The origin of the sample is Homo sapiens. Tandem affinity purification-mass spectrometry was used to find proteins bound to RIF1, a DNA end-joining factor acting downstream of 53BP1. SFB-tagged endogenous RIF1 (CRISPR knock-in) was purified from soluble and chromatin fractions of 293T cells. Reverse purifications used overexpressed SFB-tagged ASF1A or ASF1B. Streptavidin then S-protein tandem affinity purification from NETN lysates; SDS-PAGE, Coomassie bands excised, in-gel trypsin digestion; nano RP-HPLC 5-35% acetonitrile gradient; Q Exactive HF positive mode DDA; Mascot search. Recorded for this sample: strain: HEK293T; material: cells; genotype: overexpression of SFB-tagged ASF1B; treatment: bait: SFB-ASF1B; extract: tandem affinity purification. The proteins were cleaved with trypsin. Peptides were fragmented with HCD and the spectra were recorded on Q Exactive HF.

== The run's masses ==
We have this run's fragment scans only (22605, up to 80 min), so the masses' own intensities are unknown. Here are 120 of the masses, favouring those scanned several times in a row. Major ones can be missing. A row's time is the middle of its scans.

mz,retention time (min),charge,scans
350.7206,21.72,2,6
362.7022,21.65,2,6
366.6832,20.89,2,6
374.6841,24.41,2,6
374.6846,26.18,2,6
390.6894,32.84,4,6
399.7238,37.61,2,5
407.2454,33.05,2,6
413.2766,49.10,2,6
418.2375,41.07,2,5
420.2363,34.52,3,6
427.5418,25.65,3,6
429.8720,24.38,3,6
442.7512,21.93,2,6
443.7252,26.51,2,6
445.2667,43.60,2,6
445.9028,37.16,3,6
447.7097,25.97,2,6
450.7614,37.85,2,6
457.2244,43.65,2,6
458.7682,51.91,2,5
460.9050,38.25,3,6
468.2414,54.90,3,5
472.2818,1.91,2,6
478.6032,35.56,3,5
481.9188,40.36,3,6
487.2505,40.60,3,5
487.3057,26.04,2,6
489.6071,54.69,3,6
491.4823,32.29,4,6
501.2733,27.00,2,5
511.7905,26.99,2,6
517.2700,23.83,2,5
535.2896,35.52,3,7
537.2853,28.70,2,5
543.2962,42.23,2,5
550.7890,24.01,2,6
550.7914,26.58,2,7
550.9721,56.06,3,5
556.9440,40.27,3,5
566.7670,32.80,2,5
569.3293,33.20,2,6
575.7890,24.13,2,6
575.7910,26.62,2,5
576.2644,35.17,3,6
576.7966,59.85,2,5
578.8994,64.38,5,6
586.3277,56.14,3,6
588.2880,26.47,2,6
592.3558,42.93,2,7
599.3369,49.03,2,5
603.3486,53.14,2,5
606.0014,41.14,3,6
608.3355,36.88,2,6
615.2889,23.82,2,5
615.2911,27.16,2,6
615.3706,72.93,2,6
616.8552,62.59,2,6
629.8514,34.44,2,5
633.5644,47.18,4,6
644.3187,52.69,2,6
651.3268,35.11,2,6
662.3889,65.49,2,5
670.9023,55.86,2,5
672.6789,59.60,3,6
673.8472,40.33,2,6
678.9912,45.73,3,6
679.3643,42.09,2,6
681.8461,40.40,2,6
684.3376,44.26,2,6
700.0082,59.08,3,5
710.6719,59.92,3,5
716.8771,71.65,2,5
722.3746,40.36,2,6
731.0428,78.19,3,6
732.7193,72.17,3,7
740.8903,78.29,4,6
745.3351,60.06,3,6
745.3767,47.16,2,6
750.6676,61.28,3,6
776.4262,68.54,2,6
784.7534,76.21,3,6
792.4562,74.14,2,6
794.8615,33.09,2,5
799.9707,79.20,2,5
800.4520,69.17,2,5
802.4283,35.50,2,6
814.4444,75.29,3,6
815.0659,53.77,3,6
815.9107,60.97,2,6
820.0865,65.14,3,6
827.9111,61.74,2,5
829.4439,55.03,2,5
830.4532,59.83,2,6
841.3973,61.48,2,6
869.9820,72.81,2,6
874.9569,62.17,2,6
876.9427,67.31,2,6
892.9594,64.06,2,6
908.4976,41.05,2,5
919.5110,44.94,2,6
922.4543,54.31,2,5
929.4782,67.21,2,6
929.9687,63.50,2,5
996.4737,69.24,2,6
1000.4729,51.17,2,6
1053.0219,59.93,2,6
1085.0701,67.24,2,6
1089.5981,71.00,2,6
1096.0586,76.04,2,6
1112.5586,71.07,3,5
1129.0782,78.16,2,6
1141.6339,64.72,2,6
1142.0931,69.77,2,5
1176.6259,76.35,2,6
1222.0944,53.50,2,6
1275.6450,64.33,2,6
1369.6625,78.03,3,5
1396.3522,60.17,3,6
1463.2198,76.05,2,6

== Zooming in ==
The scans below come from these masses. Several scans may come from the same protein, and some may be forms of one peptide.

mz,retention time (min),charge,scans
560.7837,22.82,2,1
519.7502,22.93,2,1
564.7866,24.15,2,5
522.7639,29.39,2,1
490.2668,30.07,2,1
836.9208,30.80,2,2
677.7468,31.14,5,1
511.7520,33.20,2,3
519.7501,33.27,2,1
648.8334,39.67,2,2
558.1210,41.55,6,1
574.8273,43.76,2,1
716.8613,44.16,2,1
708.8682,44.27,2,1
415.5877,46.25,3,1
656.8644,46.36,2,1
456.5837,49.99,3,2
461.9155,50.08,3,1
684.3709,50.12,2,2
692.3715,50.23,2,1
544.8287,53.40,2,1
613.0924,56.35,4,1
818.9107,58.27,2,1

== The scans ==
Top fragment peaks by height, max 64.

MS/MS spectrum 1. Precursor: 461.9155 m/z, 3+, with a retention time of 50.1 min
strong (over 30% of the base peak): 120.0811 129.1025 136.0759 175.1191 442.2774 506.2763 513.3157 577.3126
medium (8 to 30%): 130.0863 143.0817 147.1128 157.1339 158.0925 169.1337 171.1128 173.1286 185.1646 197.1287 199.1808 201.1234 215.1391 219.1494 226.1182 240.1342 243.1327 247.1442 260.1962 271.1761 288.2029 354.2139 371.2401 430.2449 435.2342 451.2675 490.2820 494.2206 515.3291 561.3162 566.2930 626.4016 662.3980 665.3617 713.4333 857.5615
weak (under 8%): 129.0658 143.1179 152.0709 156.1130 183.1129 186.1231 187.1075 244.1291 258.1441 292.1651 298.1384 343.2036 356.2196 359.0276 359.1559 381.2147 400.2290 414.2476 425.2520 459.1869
Marked peaks: 175.12 [y_1 +R]; 288.20 [y_2 +I]; 435.23 [y_3 +M(ox)]; 506.28 [y_4 +A]; 577.31 [y_5 +A]; 292.17 [b_2 +YK]; 494.22 [b_4 +DS]; 158.09 [y_1-NH3]; 271.18 [y_2-NH3]; 371.24 [y_3-CH4SO]; 442.28 [y_4-CH4SO]; 513.32 [y_5-CH4SO]; 626.40 [y_6-CH4SO]; 713.43 [y_7-CH4SO]; 136.08 [Imm-Y]
Rank 1: YKDSLSLAAM(ox)IR
Match confidence: 98%
From: Ubinuclein-2 (UBN2, Q6ZU65)

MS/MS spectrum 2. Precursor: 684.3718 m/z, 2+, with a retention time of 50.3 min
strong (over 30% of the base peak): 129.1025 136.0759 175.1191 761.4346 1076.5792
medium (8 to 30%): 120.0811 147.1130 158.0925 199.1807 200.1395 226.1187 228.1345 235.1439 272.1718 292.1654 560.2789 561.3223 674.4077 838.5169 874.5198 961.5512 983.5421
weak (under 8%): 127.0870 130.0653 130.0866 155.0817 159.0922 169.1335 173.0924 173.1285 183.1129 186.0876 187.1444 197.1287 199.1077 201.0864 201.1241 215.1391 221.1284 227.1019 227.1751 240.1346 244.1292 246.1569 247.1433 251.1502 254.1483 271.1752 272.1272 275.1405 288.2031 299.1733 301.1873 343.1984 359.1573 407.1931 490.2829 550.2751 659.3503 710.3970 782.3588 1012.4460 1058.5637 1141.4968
Compared with scan 1, this peptide measures about 16.00 Da lighter. The peaks in common include that scan's b_2, y_1 and y_2. Moved by the same mass: that scan's y_4 to 490.28, y_5 to 561.32.
Marked peaks: 175.12 [y_1 +R]; 288.20 [y_2 +I]; 490.28 [y_4 +AM]; 561.32 [y_5 +A]; 674.41 [y_6 +L]; 761.43 [y_7 +S]; 874.52 [y_8 +L]; 961.55 [y_9 +S]; 1076.58 [y_10 +D]; 292.17 [b_2 +YK]; 407.19 [b_3 +D]; 158.09 [y_1-NH3]; 271.18 [y_2-NH3]; 1058.56 [y_10-H2O]; 275.14 [b_2-NH3]; 173.13 [SL-CO internal]; 183.11 [SL-H2O internal]; 201.12 [SL internal]; 244.13 [KD internal]; 343.20 [SLAA internal]; 136.08 [Imm-Y]
Rank 1: YKDSLSLAAMIR
Match confidence: 99%
From: Ubinuclein-2 (UBN2, Q6ZU65)

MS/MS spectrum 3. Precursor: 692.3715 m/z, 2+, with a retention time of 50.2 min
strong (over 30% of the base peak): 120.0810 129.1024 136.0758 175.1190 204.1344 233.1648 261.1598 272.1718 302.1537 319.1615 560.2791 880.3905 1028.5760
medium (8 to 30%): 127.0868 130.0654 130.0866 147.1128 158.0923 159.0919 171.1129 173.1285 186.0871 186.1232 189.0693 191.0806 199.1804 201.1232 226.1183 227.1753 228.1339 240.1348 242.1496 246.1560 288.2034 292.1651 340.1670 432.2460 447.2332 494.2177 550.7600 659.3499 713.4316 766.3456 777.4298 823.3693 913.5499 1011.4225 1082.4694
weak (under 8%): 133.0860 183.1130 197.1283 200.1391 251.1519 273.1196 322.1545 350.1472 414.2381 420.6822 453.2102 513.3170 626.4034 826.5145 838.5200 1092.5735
The same neutral mass as scan 1, in a different charge state and at about the same time. Shared peaks include that scan's b_2, y_1 and y_2.
Marked peaks: 175.12 [y_1 +R]; 288.20 [y_2 +I]; 777.43 [y_7]; 1092.57 [y_10 +DSL]; 292.17 [b_2 +YK]; 158.09 [y_1-NH3]; 513.32 [y_5-CH4SO]; 626.40 [y_6-CH4SO]; 713.43 [y_7-CH4SO]; 826.51 [y_8-CH4SO]; 913.55 [y_9-CH4SO]; 1028.58 [y_10-CH4SO]; 136.08 [Imm-Y]
Rank 1: YKDSLSLAAM(ox)IR
Match confidence: 85%
Next best: other (15%)
From: Ubinuclein-2 (UBN2, Q6ZU65)

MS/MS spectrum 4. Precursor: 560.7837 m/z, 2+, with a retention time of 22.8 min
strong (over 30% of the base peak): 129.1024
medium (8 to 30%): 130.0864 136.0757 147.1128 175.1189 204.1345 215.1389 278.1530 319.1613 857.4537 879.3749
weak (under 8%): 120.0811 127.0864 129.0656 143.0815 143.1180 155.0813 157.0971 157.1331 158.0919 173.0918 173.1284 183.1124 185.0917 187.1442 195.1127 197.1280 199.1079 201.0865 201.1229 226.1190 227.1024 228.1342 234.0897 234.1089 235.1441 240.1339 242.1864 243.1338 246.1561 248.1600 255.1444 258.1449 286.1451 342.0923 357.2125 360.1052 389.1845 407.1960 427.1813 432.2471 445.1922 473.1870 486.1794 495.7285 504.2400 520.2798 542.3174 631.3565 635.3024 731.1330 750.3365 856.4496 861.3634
Marked peaks: 147.11 [y_1 +K]; 278.15 [y_2 +M]; 407.20 [y_3 +E]; 520.28 [y_4 +I]; 635.30 [y_5 +D]; 750.34 [y_6 +D]; 879.37 [y_7 +E]; 504.24 [y_8²⁺ +K]; 242.19 [b_2 +IK]; 129.10 [y_1-H2O]; 130.09 [y_1-NH3]; 389.18 [y_3-H2O]; 861.36 [y_7-H2O]; 495.73 [y_8-NH3²⁺]; 342.09 [EDD-H2O internal]; 360.11 [EDD internal]; 473.19 [EDDI internal]
Rank 1: IKEDDIEMK
Match confidence: 99%
From: Ubinuclein-2 (UBN2, Q6ZU65)

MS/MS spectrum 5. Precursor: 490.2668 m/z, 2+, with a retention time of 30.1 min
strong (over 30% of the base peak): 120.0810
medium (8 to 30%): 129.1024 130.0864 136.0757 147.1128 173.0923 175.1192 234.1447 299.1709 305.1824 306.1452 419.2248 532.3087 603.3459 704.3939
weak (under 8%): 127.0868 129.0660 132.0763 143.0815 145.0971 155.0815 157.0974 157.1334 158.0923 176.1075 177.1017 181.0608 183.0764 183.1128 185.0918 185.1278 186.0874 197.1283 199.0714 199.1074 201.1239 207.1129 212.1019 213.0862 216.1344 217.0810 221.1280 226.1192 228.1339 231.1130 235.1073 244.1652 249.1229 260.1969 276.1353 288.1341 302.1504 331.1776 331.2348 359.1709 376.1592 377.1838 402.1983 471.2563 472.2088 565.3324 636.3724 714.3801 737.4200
Marked peaks: 147.11 [y_1 +K]; 234.14 [y_2 +S]; 305.18 [y_3 +A]; 419.22 [y_4 +N]; 532.31 [y_5 +L]; 603.35 [y_6 +A]; 704.39 [y_7 +T]; 129.07 [b_2 +AG]; 276.14 [b_3 +F]; 377.18 [b_4 +T]; 129.10 [y_1-H2O]; 130.09 [y_1-NH3]; 216.13 [y_2-H2O]; 402.20 [y_4-NH3]; 359.17 [b_4-H2O]; 145.10 [TA-CO internal]; 155.08 [TA-H2O internal]; 157.13 [AL-CO internal]; 158.09 [NA-CO internal]; 173.09 [TA internal]; 185.13 [AL internal]; 186.09 [NA internal]; 221.13 [FT-CO internal]; 228.13 [LN internal]; 231.11 [FT-H2O internal]; 249.12 [FT internal]; 288.13 [GFT-H2O internal]; 299.17 [ALN internal]; 306.15 [GFT internal]; 120.08 [Imm-F]
Rank 1: AGFTALNASK
Match confidence: 99%
From: Ubinuclein-1 (UBN1, Q9NPG3)

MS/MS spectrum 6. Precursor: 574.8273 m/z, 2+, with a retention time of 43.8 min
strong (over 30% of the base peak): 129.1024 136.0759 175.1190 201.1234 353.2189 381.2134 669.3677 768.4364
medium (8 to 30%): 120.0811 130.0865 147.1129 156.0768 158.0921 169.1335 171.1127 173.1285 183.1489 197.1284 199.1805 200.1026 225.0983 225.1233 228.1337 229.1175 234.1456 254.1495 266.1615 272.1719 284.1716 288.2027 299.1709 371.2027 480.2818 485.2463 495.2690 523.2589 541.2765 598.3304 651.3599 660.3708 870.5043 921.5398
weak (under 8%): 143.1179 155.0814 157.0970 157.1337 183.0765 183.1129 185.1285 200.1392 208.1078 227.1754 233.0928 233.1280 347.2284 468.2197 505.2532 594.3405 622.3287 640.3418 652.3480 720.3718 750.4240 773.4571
Marked peaks: 147.11 [y_1 +K]; 284.17 [y_2 +H]; 371.20 [y_3 +S]; 485.25 [y_4 +N]; 598.33 [y_5 +L]; 669.37 [y_6 +A]; 768.44 [y_7 +V]; 225.12 [b_2 +(pyro)-QL]; 381.21 [b_4 +GV]; 480.28 [b_5 +V]; 129.10 [y_1-H2O]; 130.09 [y_1-NH3]; 266.16 [y_2-H2O]; 468.22 [y_4-NH3]; 651.36 [y_6-H2O]; 750.42 [y_7-H2O]; 197.13 [a_2]; 254.15 [a_3]; 353.22 [a_4]; 299.17 [ALN internal]
Rank 1: (pyro)-QLGVVALNSHK
Match confidence: 99%
From: Ubinuclein-2 (UBN2, Q6ZU65)

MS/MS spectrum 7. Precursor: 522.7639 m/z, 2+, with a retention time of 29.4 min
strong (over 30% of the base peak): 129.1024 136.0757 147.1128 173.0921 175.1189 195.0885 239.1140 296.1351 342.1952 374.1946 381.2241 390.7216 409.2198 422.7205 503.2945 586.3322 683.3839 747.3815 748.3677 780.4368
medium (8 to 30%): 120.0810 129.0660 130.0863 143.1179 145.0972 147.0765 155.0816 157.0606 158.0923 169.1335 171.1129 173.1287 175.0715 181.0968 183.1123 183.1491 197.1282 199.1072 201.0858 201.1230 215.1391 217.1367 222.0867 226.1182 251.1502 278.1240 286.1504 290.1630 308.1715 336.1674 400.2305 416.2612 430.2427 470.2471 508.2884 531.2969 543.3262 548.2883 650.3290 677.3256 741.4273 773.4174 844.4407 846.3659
Marked peaks: 175.12 [y_1 +R]; 416.26 [y_3 +LQ]; 503.29 [y_4 +S]; 650.33 [y_5 +M(ox)]; 747.38 [y_6 +P]; 374.19 [y_6²⁺]; 844.44 [y_7 +P]; 422.72 [y_7²⁺]; 201.09 [b_2 +AE]; 158.09 [y_1-NH3]; 286.15 [y_2-NH3]; 586.33 [y_5-CH4SO]; 683.38 [y_6-CH4SO]; 342.20 [y_6-CH4SO²⁺]; 780.44 [y_7-CH4SO]; 390.72 [y_7-CH4SO²⁺]; 173.09 [a_2]
Rank 1: AEPPM(ox)SLQR
Match confidence: 99%
From: Ubinuclein-2 (UBN2, Q6ZU65)

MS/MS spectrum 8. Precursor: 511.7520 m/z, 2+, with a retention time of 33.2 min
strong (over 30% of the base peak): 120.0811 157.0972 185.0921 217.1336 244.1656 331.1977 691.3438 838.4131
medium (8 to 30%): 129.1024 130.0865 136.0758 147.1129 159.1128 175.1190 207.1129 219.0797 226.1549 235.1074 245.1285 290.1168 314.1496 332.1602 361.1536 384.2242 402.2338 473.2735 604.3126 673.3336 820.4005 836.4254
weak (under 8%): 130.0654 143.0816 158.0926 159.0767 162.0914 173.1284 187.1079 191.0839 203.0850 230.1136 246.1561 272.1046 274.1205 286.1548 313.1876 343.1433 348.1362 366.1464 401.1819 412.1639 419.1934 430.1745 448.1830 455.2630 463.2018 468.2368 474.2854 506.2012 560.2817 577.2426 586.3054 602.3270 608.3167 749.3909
Marked peaks: 147.11 [y_1 +K]; 244.17 [y_2 +P]; 331.20 [y_3 +S]; 402.23 [y_4 +A]; 473.27 [y_5 +A]; 604.31 [y_6 +M]; 691.34 [y_7 +S]; 838.41 [y_8 +F]; 468.24 [y_9²⁺ +P]; 185.09 [b_2 +SP]; 332.16 [b_3 +F]; 419.19 [b_4 +S]; 129.10 [y_1-H2O]; 130.09 [y_1-NH3]; 226.15 [y_2-H2O]; 313.19 [y_3-H2O]; 384.22 [y_4-H2O]; 455.26 [y_5-H2O]; 586.31 [y_6-H2O]; 673.33 [y_7-H2O]; 820.40 [y_8-H2O]; 314.15 [b_3-H2O]; 401.18 [b_4-H2O]; 157.10 [a_2]; 143.08 [AA internal]; 159.08 [AS internal]; 191.08 [SM-CO internal]; 203.09 [MA internal]; 207.11 [FS-CO internal]; 217.13 [PF-CO internal]; 219.08 [SM internal]; 230.11 [AAS internal]; 235.11 [FS internal]; 245.13 [PF internal]; 272.10 [SMA-H2O internal]; 274.12 [MAA internal]; 290.12 [SMA internal]; 348.14 [FSM-H2O internal]; 361.15 [SMAA internal]; 366.15 [FSM internal]; 463.20 [PFSM internal]; 120.08 [Imm-F]
Rank 1: SPFSMAASPK
Match confidence: 99%
From: Ubinuclein-2 (UBN2, Q6ZU65)

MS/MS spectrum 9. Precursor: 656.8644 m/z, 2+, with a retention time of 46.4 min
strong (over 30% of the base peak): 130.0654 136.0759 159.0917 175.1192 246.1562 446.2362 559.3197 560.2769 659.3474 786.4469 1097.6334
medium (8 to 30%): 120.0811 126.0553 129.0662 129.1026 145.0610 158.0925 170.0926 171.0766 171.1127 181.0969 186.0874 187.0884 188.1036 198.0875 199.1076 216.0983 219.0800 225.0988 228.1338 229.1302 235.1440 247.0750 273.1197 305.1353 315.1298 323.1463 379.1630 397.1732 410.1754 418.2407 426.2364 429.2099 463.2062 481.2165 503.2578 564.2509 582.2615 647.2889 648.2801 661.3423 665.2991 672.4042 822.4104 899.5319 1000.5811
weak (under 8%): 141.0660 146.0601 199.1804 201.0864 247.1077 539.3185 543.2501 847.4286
Marked peaks: 175.12 [y_1 +R]; 446.24 [y_4 +PSS]; 559.32 [y_5 +L]; 672.40 [y_6 +L]; 786.45 [y_7 +N]; 899.53 [y_8 +L]; 1000.58 [y_9 +T]; 1097.63 [y_10 +P]; 216.10 [b_2 +QS]; 158.09 [y_1-NH3]; 429.21 [y_4-NH3]; 198.09 [b_2-H2O]; 397.17 [b_4-NH3]; 188.10 [a_2]; 426.24 [PTLN internal]; 539.32 [PTLNL internal]
Rank 1: QSPTLNLLPSSR
Match confidence: 99%
From: Ubinuclein-2 (UBN2, Q6ZU65)

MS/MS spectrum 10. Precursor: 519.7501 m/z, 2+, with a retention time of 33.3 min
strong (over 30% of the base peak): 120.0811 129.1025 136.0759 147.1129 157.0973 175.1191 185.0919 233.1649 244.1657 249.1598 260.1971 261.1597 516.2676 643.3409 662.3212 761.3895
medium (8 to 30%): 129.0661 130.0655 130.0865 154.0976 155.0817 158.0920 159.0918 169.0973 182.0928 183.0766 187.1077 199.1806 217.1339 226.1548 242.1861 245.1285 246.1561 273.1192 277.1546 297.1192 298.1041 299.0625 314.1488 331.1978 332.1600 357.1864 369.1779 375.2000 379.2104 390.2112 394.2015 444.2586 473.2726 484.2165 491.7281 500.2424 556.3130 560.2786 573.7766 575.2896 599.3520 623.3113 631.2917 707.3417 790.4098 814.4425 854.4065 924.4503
Against scan 8, the neutral mass is about 16.00 Da heavier. Recurring here: that scan's b_2, b_3, y_1, y_2, y_3 and y_5. Moved by the same mass: that scan's y_7 to 707.34, y_8 to 854.41.
Marked peaks: 147.11 [y_1 +K]; 244.17 [y_2 +P]; 331.20 [y_3 +S]; 473.27 [y_5 +AA]; 707.34 [y_7 +SM(ox)]; 854.41 [y_8 +F]; 185.09 [b_2 +SP]; 332.16 [b_3 +F]; 129.10 [y_1-H2O]; 130.09 [y_1-NH3]; 226.15 [y_2-H2O]; 556.31 [y_6-CH4SO]; 643.34 [y_7-CH4SO]; 790.41 [y_8-CH4SO]; 314.15 [b_3-H2O]; 157.10 [a_2]; 120.08 [Imm-F]
Rank 1: SPFSM(ox)AASPK
Match confidence: 99%
From: Ubinuclein-2 (UBN2, Q6ZU65)

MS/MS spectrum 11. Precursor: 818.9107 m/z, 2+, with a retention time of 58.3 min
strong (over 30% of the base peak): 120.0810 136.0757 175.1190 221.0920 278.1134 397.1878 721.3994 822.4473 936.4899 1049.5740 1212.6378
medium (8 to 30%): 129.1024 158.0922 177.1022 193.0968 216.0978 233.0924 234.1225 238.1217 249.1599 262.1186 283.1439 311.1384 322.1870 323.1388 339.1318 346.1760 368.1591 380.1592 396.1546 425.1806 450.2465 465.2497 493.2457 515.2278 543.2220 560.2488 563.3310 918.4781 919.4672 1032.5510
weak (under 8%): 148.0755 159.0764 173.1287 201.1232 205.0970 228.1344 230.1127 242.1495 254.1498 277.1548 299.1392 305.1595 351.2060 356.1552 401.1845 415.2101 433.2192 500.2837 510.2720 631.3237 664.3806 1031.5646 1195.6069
Marked peaks: 175.12 [y_1 +R]; 322.19 [y_2 +F]; 450.25 [y_3 +Q]; 563.33 [y_4 +L]; 664.38 [y_5 +T]; 721.40 [y_6 +G]; 822.45 [y_7 +T]; 936.49 [y_8 +N]; 1049.57 [y_9 +I]; 1212.64 [y_10 +Y]; 221.09 [b_2 +YG]; 278.11 [b_3 +G]; 425.18 [b_4 +F]; 158.09 [y_1-NH3]; 305.16 [y_2-NH3]; 433.22 [y_3-NH3]; 918.48 [y_8-H2O]; 919.47 [y_8-NH3]; 1031.56 [y_9-H2O]; 1032.55 [y_9-NH3]; 1195.61 [y_10-NH3]; 193.10 [a_2]; 397.19 [a_4]; 159.08 [TG internal]; 177.10 [GF-CO internal]; 205.10 [GF internal]; 216.10 [NT internal]; 228.13 [IN internal]; 242.15 [LQ internal]; 249.16 [YI-CO internal]; 262.12 [GGF internal]; 277.15 [YI internal]; 283.14 [FY-CO internal]; 311.14 [FY internal]; 368.16 [GFY internal]; 120.08 [Imm-F]; 136.08 [Imm-Y]
Rank 1: YGGFYINTGTLQFR
Match confidence: 99%
From: Ubinuclein-2 (UBN2, Q6ZU65)

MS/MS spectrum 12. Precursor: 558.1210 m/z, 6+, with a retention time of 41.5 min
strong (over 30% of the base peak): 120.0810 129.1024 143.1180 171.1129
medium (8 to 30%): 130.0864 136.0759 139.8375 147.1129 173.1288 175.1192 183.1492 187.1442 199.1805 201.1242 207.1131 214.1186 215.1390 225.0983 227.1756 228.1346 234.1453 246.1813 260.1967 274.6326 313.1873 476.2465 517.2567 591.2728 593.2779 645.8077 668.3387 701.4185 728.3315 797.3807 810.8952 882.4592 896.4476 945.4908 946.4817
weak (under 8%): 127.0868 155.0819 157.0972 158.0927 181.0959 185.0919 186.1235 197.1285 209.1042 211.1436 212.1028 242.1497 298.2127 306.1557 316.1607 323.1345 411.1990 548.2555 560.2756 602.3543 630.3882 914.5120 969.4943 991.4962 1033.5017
Marked peaks: 147.11 [y_1 +K]; 234.15 [y_2 +S]; 476.25 [y_5 +GGQ]; 591.27 [y_6 +D]; 728.33 [y_7 +H]; 810.90 [y_15²⁺]; 171.11 [b_2 +GL]; 129.10 [y_1-H2O]; 130.09 [y_1-NH3]; 143.12 [a_2]; 127.09 [PG-CO internal]; 155.08 [PG internal]; 157.10 [SP-CO internal]; 173.13 [LS-CO internal]; 183.15 [PL-CO internal]; 185.09 [SP internal]; 187.14 [TL-CO internal]; 197.13 [TL-H2O internal]; 201.12 [LS internal]; 209.10 [HA internal]; 211.14 [PL internal]; 212.10 [PGG internal]; 215.14 [TL internal]; 225.10 [SH internal]; 242.15 [LQ internal]; 306.16 [PAH internal]; 411.20 [PGGAQ internal]; 548.26 [PGGAQH internal]; 120.08 [Imm-F]
Rank 1: GLQPGGAQHAATLSHSPLPAHLQQAFHDGGQSK
Match confidence: 90%
From: Ubinuclein-2 (UBN2, Q6ZU65)

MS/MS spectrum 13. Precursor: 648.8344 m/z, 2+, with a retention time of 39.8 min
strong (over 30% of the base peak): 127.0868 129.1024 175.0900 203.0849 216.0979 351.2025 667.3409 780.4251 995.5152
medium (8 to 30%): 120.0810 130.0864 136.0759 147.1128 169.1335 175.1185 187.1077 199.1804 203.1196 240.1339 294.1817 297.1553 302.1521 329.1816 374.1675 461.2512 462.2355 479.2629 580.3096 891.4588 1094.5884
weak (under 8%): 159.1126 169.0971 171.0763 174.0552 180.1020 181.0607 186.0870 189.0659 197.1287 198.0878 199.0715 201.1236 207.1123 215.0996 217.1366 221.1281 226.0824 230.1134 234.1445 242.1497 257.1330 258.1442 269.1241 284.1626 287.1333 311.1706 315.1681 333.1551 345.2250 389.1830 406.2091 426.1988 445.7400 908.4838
Marked peaks: 147.11 [y_1 +K]; 294.18 [y_2 +F]; 351.20 [y_3 +G]; 479.26 [y_4 +Q]; 580.31 [y_5 +T]; 667.34 [y_6 +S]; 780.43 [y_7 +I]; 908.48 [y_8 +Q]; 995.52 [y_9 +S]; 1094.59 [y_10 +V]; 203.08 [b_2 +AM]; 302.15 [b_3 +V]; 389.18 [b_4 +S]; 129.10 [y_1-H2O]; 130.09 [y_1-NH3]; 461.25 [y_4-H2O]; 462.24 [y_4-NH3]; 891.46 [y_8-NH3]; 445.74 [y_8-H2O²⁺]; 175.09 [a_2]; 159.11 [VS-CO internal]; 169.10 [VS-H2O internal]; 186.09 [QG internal]; 187.11 [VS internal]; 198.09 [SQ-H2O internal]; 201.12 [IS internal]; 216.10 [SQ internal]; 230.11 [TQ internal]; 242.15 [QI internal]; 269.12 [TQG-H2O internal]; 287.13 [TQG internal]; 297.16 [VSQ-H2O internal]; 311.17 [SQI-H2O internal]; 315.17 [VSQ internal]; 329.18 [SQI internal]; 333.16 [QGF internal]; 374.17 [STQG internal]; 120.08 [Imm-F]
Rank 1: AMVSQISTQGFK
Match confidence: 99%
From: Ubinuclein-2 (UBN2, Q6ZU65)

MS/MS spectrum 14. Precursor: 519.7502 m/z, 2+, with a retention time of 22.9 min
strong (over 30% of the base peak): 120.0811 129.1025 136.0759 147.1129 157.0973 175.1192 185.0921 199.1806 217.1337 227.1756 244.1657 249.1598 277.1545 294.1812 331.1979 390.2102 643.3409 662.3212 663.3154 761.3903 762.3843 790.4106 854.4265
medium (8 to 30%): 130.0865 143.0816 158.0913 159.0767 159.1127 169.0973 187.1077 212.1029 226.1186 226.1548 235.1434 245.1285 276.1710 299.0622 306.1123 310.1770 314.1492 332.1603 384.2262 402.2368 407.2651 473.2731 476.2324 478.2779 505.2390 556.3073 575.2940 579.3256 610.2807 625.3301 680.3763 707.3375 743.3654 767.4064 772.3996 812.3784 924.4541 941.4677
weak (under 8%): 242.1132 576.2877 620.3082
The same precursor as scan 10, but 10 min earlier. Shared peaks include scan 10's b_2, b_3, y_1, y_2, y_3, y_5 and y_7.
Marked peaks: 147.11 [y_1 +K]; 244.17 [y_2 +P]; 331.20 [y_3 +S]; 402.24 [y_4 +A]; 473.27 [y_5 +A]; 620.31 [y_6 +M(ox)]; 707.34 [y_7 +S]; 476.23 [y_9²⁺ +PF]; 185.09 [b_2 +SP]; 332.16 [b_3 +F]; 129.10 [y_1-H2O]; 130.09 [y_1-NH3]; 226.15 [y_2-H2O]; 384.23 [y_4-H2O]; 556.31 [y_6-CH4SO]; 643.34 [y_7-CH4SO]; 790.41 [y_8-CH4SO]; 314.15 [b_3-H2O]; 157.10 [a_2]; 306.11 [SM(ox)A internal]; 120.08 [Imm-F]
Rank 1: SPFSM(ox)AASPK
Match confidence: 99%
From: Ubinuclein-2 (UBN2, Q6ZU65)
Probably co-isolated: IYVSANSGAR, charge 2, m/z 519.27; its peaks: 175.12 [y_1]; 277.15 [b_2]; 390.21 [y_4]; 575.29 [y_6]; 662.32 [y_7]; 761.39 [y_8]; 924.45 [y_9]

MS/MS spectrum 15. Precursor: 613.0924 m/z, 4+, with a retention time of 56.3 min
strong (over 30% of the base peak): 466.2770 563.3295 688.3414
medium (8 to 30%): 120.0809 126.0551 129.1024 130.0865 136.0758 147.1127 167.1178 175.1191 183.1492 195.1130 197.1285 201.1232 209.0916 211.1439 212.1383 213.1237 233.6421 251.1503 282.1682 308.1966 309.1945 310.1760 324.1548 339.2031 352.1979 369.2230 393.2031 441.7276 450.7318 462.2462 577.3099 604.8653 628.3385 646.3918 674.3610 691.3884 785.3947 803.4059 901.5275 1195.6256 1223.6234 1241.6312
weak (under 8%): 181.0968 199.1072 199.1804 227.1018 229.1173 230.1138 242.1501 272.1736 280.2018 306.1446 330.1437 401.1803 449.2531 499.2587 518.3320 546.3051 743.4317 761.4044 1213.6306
Marked peaks: 175.12 [y_1 +R]; 272.17 [y_2 +P]; 369.22 [y_3 +P]; 466.28 [y_4 +P]; 233.64 [y_4²⁺]; 563.33 [y_5 +P]; 282.17 [y_5²⁺]; 691.39 [y_6 +Q]; 901.53 [y_8 +PL]; 604.87 [y_11²⁺ +PPL]; 227.10 [b_2 +EP]; 324.15 [b_3 +P]; 577.31 [b_5 +RP]; 803.41 [b_7 +EP]; 450.73 [b_8²⁺ +P]; 499.26 [b_9²⁺ +P]; 1241.63 [b_11 +PF]; 352.20 [y_3-NH3]; 449.25 [y_4-NH3]; 546.31 [y_5-NH3]; 674.36 [y_6-NH3]; 209.09 [b_2-H2O]; 306.14 [b_3-H2O]; 462.25 [b_4-H2O]; 688.34 [b_6-H2O]; 785.39 [b_7-H2O]; 393.20 [b_7-H2O²⁺]; 441.73 [b_8-H2O²⁺]; 1223.62 [b_11-H2O]; 199.11 [a_2]; 1213.63 [a_11]; 167.12 [PP-CO internal]; 183.15 [PL-CO internal]; 195.11 [PP internal]; 211.14 [PL internal]; 242.15 [LQ internal]; 308.20 [PPL internal]; 339.20 [PLQ internal]; 518.33 [PPLPL internal]; 646.39 [PPLPLQ internal]; 120.08 [Imm-F]
Rank 1: EPPRPEPPPPFPPLPLQPPPPR
Match confidence: 99%
From: Ubinuclein-2 (UBN2, Q6ZU65)

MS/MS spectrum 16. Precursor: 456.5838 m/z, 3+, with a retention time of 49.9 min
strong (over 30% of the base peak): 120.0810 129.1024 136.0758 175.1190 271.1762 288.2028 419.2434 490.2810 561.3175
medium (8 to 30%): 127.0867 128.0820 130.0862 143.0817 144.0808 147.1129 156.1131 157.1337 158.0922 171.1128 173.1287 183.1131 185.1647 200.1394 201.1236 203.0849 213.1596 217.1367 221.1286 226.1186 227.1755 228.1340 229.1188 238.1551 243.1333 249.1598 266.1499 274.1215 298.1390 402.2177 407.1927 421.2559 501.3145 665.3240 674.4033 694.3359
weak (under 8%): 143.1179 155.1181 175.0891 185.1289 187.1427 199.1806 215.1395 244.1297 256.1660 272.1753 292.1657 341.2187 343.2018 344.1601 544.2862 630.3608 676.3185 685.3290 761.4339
The same neutral mass as scan 2, in a different charge state and at about the same time. Shared peaks include that scan's b_2, b_3, y_1, y_2, y_4, y_5, y_6 and y_7.
Marked peaks: 175.12 [y_1 +R]; 288.20 [y_2 +I]; 419.24 [y_3 +M]; 490.28 [y_4 +A]; 561.32 [y_5 +A]; 674.40 [y_6 +L]; 761.43 [y_7 +S]; 292.17 [b_2 +YK]; 407.19 [b_3 +D]; 694.34 [b_6 +SLS]; 158.09 [y_1-NH3]; 271.18 [y_2-NH3]; 402.22 [y_3-NH3]; 544.29 [y_5-NH3]; 143.08 [AA internal]; 157.13 [LA-CO internal]; 173.13 [SL-CO internal]; 175.09 [AM-CO internal]; 183.11 [SL-H2O internal]; 185.13 [LA internal]; 201.12 [SL internal]; 203.08 [AM internal]; 244.13 [KD internal]; 256.17 [LAA internal]; 274.12 [AAM internal]; 136.08 [Imm-Y]
Rank 1: YKDSLSLAAMIR
Match confidence: 98%
From: Ubinuclein-2 (UBN2, Q6ZU65)

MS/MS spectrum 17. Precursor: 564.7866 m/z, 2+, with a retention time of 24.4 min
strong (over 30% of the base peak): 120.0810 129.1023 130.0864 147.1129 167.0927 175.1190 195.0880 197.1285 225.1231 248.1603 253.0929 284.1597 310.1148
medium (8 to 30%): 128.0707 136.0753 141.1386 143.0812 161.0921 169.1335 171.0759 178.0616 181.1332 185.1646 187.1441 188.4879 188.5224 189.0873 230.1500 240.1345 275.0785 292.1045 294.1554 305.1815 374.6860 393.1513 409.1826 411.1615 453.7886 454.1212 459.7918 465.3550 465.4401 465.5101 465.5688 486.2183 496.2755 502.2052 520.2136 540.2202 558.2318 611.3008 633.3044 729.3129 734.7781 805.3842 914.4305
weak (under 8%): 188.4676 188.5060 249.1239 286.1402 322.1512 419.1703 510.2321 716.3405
Marked peaks: no assignments
Rank 1: unassigned

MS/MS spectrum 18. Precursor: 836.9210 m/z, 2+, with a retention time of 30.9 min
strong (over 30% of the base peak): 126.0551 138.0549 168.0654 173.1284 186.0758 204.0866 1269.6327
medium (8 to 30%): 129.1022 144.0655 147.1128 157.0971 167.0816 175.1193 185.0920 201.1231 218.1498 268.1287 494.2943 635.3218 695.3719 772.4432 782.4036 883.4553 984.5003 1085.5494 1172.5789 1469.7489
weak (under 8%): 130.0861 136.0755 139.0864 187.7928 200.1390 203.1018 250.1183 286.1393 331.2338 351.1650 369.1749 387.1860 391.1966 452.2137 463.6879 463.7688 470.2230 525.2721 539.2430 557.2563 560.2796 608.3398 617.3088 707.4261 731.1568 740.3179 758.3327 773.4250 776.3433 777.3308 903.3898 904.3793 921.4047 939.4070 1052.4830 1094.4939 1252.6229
Marked peaks: 147.11 [y_1 +K]; 218.15 [y_2 +A]; 331.23 [y_3 +L]; 494.29 [y_4 +Y]; 608.34 [y_5 +N]; 695.37 [y_6 +S]; 782.40 [y_7 +S]; 883.46 [y_8 +T]; 984.50 [y_9 +T]; 1085.55 [y_10 +T]; 1172.58 [y_11 +S]; 1269.63 [y_12 +P]; 635.32 [y_12²⁺]; 201.12 [b_2 +TV]; 129.10 [y_1-H2O]; 130.09 [y_1-NH3]; 200.14 [y_2-H2O]; 173.13 [a_2]; 138.05 [ox HexNAc fragment]; 144.07 [ox HexNAc fragment]; 168.07 [ox HexNAc-2H2O]; 186.08 [ox HexNAc-H2O]; 204.09 [ox HexNAc]; 1469.75 [Y0]; 157.10 [PS-CO internal]; 167.08 [PS-H2O internal]; 185.09 [PS internal]; 203.10 [TT internal]; 268.13 [PST-H2O internal]; 286.14 [PST internal]; 387.19 [PSTT internal]; 391.20 [NYL internal]; 136.08 [Imm-Y]
Rank 1: TVPSTTTSSNYLAK + O-linked sugar of composition HexNAc1 (+203.079 Da) (site open)
Match confidence: 90%
From: Ubinuclein-2 (UBN2, Q6ZU65)

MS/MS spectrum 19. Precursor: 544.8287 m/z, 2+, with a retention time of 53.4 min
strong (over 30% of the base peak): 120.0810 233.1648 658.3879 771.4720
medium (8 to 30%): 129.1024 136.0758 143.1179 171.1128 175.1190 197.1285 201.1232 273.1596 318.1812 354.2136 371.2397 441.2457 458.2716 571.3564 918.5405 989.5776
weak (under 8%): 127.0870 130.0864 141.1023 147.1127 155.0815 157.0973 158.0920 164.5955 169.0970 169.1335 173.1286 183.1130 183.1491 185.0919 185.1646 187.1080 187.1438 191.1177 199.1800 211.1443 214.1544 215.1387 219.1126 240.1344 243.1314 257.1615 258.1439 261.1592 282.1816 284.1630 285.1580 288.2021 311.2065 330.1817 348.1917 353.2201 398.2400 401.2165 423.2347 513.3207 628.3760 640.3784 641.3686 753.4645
Marked peaks: 175.12 [y_1 +R]; 371.24 [y_3 +PV]; 458.27 [y_4 +S]; 571.36 [y_5 +L]; 658.39 [y_6 +S]; 771.47 [y_7 +I]; 918.54 [y_8 +F]; 989.58 [y_9 +A]; 171.11 [b_2 +VA]; 318.18 [b_3 +F]; 158.09 [y_1-NH3]; 257.16 [y_2-NH3]; 354.21 [y_3-NH3]; 441.25 [y_4-NH3]; 640.38 [y_6-H2O]; 753.46 [y_7-H2O]; 143.12 [a_2]; 157.10 [SP-CO internal]; 169.13 [PV-CO internal]; 173.13 [IS-CO internal]; 183.11 [IS-H2O internal]; 185.09 [SP internal]; 191.12 [AF-CO internal]; 197.13 [PV internal]; 201.12 [IS internal]; 219.11 [AF internal]; 233.16 [FI-CO internal]; 261.16 [FI internal]; 284.16 [SPV internal]; 330.18 [FIS-H2O internal]; 348.19 [FIS internal]; 120.08 [Imm-F]
Rank 1: VAFISLSPVR
Match confidence: 99%
From: Ubinuclein-2 (UBN2, Q6ZU65)

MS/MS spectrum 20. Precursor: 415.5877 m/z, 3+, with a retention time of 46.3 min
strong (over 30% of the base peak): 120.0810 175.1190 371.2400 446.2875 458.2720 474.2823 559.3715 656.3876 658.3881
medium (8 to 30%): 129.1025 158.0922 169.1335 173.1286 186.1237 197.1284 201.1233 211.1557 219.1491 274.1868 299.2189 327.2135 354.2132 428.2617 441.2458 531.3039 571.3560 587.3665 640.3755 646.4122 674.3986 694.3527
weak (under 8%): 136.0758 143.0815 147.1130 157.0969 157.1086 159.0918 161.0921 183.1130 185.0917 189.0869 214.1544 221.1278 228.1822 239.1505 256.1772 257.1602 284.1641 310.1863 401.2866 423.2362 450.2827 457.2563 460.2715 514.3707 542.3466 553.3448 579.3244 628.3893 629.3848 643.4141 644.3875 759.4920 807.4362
Against scan 19, the neutral mass is about 156.10 Da heavier. Shared peaks include that scan's y_1, y_3, y_4, y_5 and y_6. Moved by the same mass: scan 19's b_2 to 327.21 (b_3 here), b_3 to 474.28 (b_4 here).
Marked peaks: 175.12 [y_1 +R]; 274.19 [y_2 +V]; 371.24 [y_3 +P]; 186.12 [y_3²⁺]; 458.27 [y_4 +S]; 571.36 [y_5 +L]; 658.39 [y_6 +S]; 256.18 [b_2 +RV]; 327.21 [b_3 +A]; 474.28 [b_4 +F]; 587.37 [b_5 +I]; 674.40 [b_6 +S]; 157.11 [y_1-H2O]; 158.09 [y_1-NH3]; 257.16 [y_2-NH3]; 354.21 [y_3-NH3]; 441.25 [y_4-NH3]; 221.13 [y_4-NH3²⁺]; 553.34 [y_5-H2O]; 640.38 [y_6-H2O]; 239.15 [b_2-NH3]; 120.08 [b_2-NH3²⁺]; 310.19 [b_3-NH3]; 457.26 [b_4-NH3]; 656.39 [b_6-H2O]; 228.18 [a_2]; 299.22 [a_3]; 446.29 [a_4]; 559.37 [a_5]; 157.10 [SP-CO internal]; 169.13 [PV-CO internal]; 173.13 [IS-CO internal]; 183.11 [IS-H2O internal]; 185.09 [SP internal]; 197.13 [PV internal]; 201.12 [IS internal]
Rank 1: RVAFISLSPVR
Match confidence: 99%
From: Ubinuclein-2 (UBN2, Q6ZU65)
Probably co-isolated: STFVLDEFKR, charge 3, m/z 414.56; its peaks: 189.09 [b_2]; 450.28 [y_3]; 579.32 [y_4]; 694.35 [y_5]; 807.44 [y_6]

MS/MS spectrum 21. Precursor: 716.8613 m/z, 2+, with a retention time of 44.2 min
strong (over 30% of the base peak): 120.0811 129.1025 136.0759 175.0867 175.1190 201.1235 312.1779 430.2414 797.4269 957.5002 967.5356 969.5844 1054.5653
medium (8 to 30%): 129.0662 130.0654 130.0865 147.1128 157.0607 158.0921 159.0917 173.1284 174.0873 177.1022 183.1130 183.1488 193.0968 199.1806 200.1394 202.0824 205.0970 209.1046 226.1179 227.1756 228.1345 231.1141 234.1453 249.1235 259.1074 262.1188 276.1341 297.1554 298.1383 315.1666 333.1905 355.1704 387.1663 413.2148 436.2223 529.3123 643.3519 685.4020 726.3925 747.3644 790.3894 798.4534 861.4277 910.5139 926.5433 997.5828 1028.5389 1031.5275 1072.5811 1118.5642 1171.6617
Marked peaks: 175.12 [y_1 +R]; 333.19 [y_3 +AS]; 430.24 [y_4 +P]; 529.31 [y_5 +V]; 861.43 [y_8 +AM(ox)N]; 1031.53 [y_10 +GI]; 1118.56 [y_11 +S]; 202.08 [b_2 +NS]; 315.17 [b_3 +L]; 158.09 [y_1-NH3]; 413.21 [y_4-NH3]; 726.39 [y_7-CH4SO]; 797.43 [y_8-CH4SO]; 910.51 [y_9-CH4SO]; 967.54 [y_10-CH4SO]; 1054.57 [y_11-CH4SO]; 297.16 [b_3-H2O]; 298.14 [b_3-NH3]; 174.09 [a_2]
Rank 1: NSLSGIAM(ox)NVPASR
Match confidence: 99%
From: Ubinuclein-2 (UBN2, Q6ZU65)

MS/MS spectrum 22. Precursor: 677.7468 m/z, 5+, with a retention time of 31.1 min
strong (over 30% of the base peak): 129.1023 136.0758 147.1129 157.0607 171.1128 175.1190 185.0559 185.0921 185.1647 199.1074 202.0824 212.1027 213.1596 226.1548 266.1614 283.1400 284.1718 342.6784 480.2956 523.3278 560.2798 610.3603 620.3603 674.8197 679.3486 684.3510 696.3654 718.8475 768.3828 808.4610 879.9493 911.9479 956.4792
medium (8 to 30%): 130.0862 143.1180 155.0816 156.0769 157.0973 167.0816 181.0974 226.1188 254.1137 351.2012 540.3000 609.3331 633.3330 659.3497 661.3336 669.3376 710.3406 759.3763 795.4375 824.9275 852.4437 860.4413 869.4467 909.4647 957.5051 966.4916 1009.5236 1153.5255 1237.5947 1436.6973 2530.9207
Marked peaks: 147.11 [y_1 +K]; 284.17 [y_2 +H]; 480.30 [y_4 +PV]; 869.45 [y_8]; 956.48 [y_9 +S]; 1237.59 [y_12 +GSH]; 1436.70 [y_14 +AQ]; 718.85 [y_14²⁺]; 768.38 [y_15²⁺ +V]; 824.93 [y_16²⁺ +L]; 860.44 [y_17²⁺ +A]; 202.08 [b_2 +SN]; 1009.52 [b_10]; 684.35 [b_14²⁺]; 129.10 [y_1-H2O]; 130.09 [y_1-NH3]; 266.16 [y_2-H2O]; 674.82 [y_13-NH3²⁺]; 710.34 [y_14-NH3²⁺]; 759.38 [y_15-H2O²⁺]; 185.06 [b_2-NH3]; 966.49 [b_20-NH3²⁺]; 283.14 [PNA internal]; 523.33 [PKPTV internal]; 610.36 [PKPTVS internal]
Rank 1: SNPTPKPTVSPSSSSPNALVAQGSHSSTNSPVHK
Match confidence: 90%
From: Ubinuclein-2 (UBN2, Q6ZU65)

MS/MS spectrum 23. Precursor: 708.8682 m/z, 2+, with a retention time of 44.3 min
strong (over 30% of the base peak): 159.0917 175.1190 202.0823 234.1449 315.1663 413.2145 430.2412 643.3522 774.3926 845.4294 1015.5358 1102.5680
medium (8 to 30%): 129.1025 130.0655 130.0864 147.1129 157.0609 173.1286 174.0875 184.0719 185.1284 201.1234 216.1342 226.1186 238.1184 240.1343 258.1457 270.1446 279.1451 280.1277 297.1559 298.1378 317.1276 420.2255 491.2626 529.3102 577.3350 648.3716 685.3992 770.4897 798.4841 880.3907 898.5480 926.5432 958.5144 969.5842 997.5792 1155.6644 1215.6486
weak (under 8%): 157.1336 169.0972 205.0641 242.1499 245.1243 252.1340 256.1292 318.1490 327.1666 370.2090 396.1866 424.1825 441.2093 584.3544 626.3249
Compared with scan 21, the neutral mass is about 15.99 Da lighter. Recurring here: that scan's b_2, b_3, y_1, y_4 and y_5. Moved by the same mass: scan 21's y_8 to 845.43, y_10 to 1015.54, y_11 to 1102.57.
Marked peaks: 175.12 [y_1 +R]; 430.24 [y_4 +PAS]; 529.31 [y_5 +V]; 845.43 [y_8 +AMN]; 958.51 [y_9 +I]; 1015.54 [y_10 +G]; 1102.57 [y_11 +S]; 1215.65 [y_12 +L]; 202.08 [b_2 +NS]; 315.17 [b_3 +L]; 245.12 [y_2-NH3]; 413.21 [y_4-NH3]; 184.07 [b_2-H2O]; 297.16 [b_3-H2O]; 298.14 [b_3-NH3]; 441.21 [b_5-H2O]; 174.09 [a_2]; 157.13 [IA-CO internal]; 169.10 [PA internal]; 173.13 [SL-CO internal]; 185.13 [IA internal]; 201.12 [SL internal]; 238.12 [PAS-H2O internal]; 240.13 [LSG-H2O internal]; 242.15 [GIA internal]; 256.13 [PAS internal]; 258.15 [LSG internal]; 317.13 [AMN internal]
Rank 1: NSLSGIAMNVPASR
Match confidence: 99%
From: Ubinuclein-2 (UBN2, Q6ZU65)
Probably co-isolated: RVTLNTLQAWSK, charge 2, m/z 708.90; its peaks: 147.11 [y_1]; 234.14 [y_2]; 420.23 [y_3]; 491.26 [y_4]; 584.35 [b_5]; 685.40 [b_6]; 798.48 [b_7]; 926.54 [b_8]; 997.58 [b_9]

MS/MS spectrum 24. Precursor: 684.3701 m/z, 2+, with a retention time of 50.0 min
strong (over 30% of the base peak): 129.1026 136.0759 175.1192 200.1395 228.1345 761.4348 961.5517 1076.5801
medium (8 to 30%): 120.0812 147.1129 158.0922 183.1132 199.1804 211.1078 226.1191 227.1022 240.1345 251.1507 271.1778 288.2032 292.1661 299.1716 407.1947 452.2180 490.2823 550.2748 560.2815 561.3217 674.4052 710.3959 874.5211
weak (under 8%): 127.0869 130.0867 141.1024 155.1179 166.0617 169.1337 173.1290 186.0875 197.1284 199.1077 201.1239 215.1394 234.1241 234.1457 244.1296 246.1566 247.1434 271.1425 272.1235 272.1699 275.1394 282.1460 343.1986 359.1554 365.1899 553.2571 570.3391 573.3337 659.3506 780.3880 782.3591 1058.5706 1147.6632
The same precursor as scan 2 and at about the same time. The peaks in common include scan 2's y_2, y_4, y_5, y_6, y_7, y_8, y_9 and y_10.
Marked peaks: 175.12 [y_1 +R]; 288.20 [y_2 +I]; 490.28 [y_4 +AM]; 561.32 [y_5 +A]; 674.41 [y_6 +L]; 761.43 [y_7 +S]; 874.52 [y_8 +L]; 961.55 [y_9 +S]; 1076.58 [y_10 +D]; 292.17 [b_2 +YK]; 407.19 [b_3 +D]; 158.09 [y_1-NH3]; 271.18 [y_2-NH3]; 1058.57 [y_10-H2O]; 275.14 [b_2-NH3]; 343.20 [SLAA internal]; 136.08 [Imm-Y]
Rank 1: YKDSLSLAAMIR
Match confidence: 99%
From: Ubinuclein-2 (UBN2, Q6ZU65)

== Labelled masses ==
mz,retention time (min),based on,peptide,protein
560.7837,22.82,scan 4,IKEDDIEMK,UBN2
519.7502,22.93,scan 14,SPFSM(ox)AASPK,UBN2
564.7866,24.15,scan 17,no label,-
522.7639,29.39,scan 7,AEPPM(ox)SLQR,UBN2
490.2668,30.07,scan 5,AGFTALNASK,UBN1
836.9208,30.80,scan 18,TVPSTTTSSNYLAK + O-linked sugar of composition HexNAc1 (+203.079 Da) (site open),UBN2
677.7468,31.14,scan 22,SNPTPKPTVSPSSSSPNALVAQGSHSSTNSPVHK,UBN2
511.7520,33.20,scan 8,SPFSMAASPK,UBN2
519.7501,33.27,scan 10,SPFSM(ox)AASPK,UBN2
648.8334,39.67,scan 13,AMVSQISTQGFK,UBN2
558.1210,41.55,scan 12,GLQPGGAQHAATLSHSPLPAHLQQAFHDGGQSK,UBN2
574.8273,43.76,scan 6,(pyro)-QLGVVALNSHK,UBN2
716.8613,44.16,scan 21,NSLSGIAM(ox)NVPASR,UBN2
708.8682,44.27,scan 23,NSLSGIAMNVPASR,UBN2
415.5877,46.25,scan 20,RVAFISLSPVR,UBN2
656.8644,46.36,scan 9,QSPTLNLLPSSR,UBN2
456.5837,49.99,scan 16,YKDSLSLAAMIR,UBN2
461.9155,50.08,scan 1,YKDSLSLAAM(ox)IR,UBN2
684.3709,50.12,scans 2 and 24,YKDSLSLAAMIR,UBN2
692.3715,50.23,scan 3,YKDSLSLAAM(ox)IR,UBN2
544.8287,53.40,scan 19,VAFISLSPVR,UBN2
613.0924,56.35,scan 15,EPPRPEPPPPFPPLPLQPPPPR,UBN2
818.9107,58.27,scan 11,YGGFYINTGTLQFR,UBN2

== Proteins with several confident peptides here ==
- Scans 1, 2, 3, 4, 6, 7, 8, 9, 10, 11, 12, 13, 14, 15, 16, 18, 19, 20, 21, 22, 23 and 24: 15 peptides of Ubinuclein-2 (UBN2, Q6ZU65). These scans cover residues 6-16, 80-110, 234-247, 271-279, 300-310, 318-329, 1003-1038, 1079-1112, 1122-1133, 1161-1174 and 1305-1337 of its 1347 residues.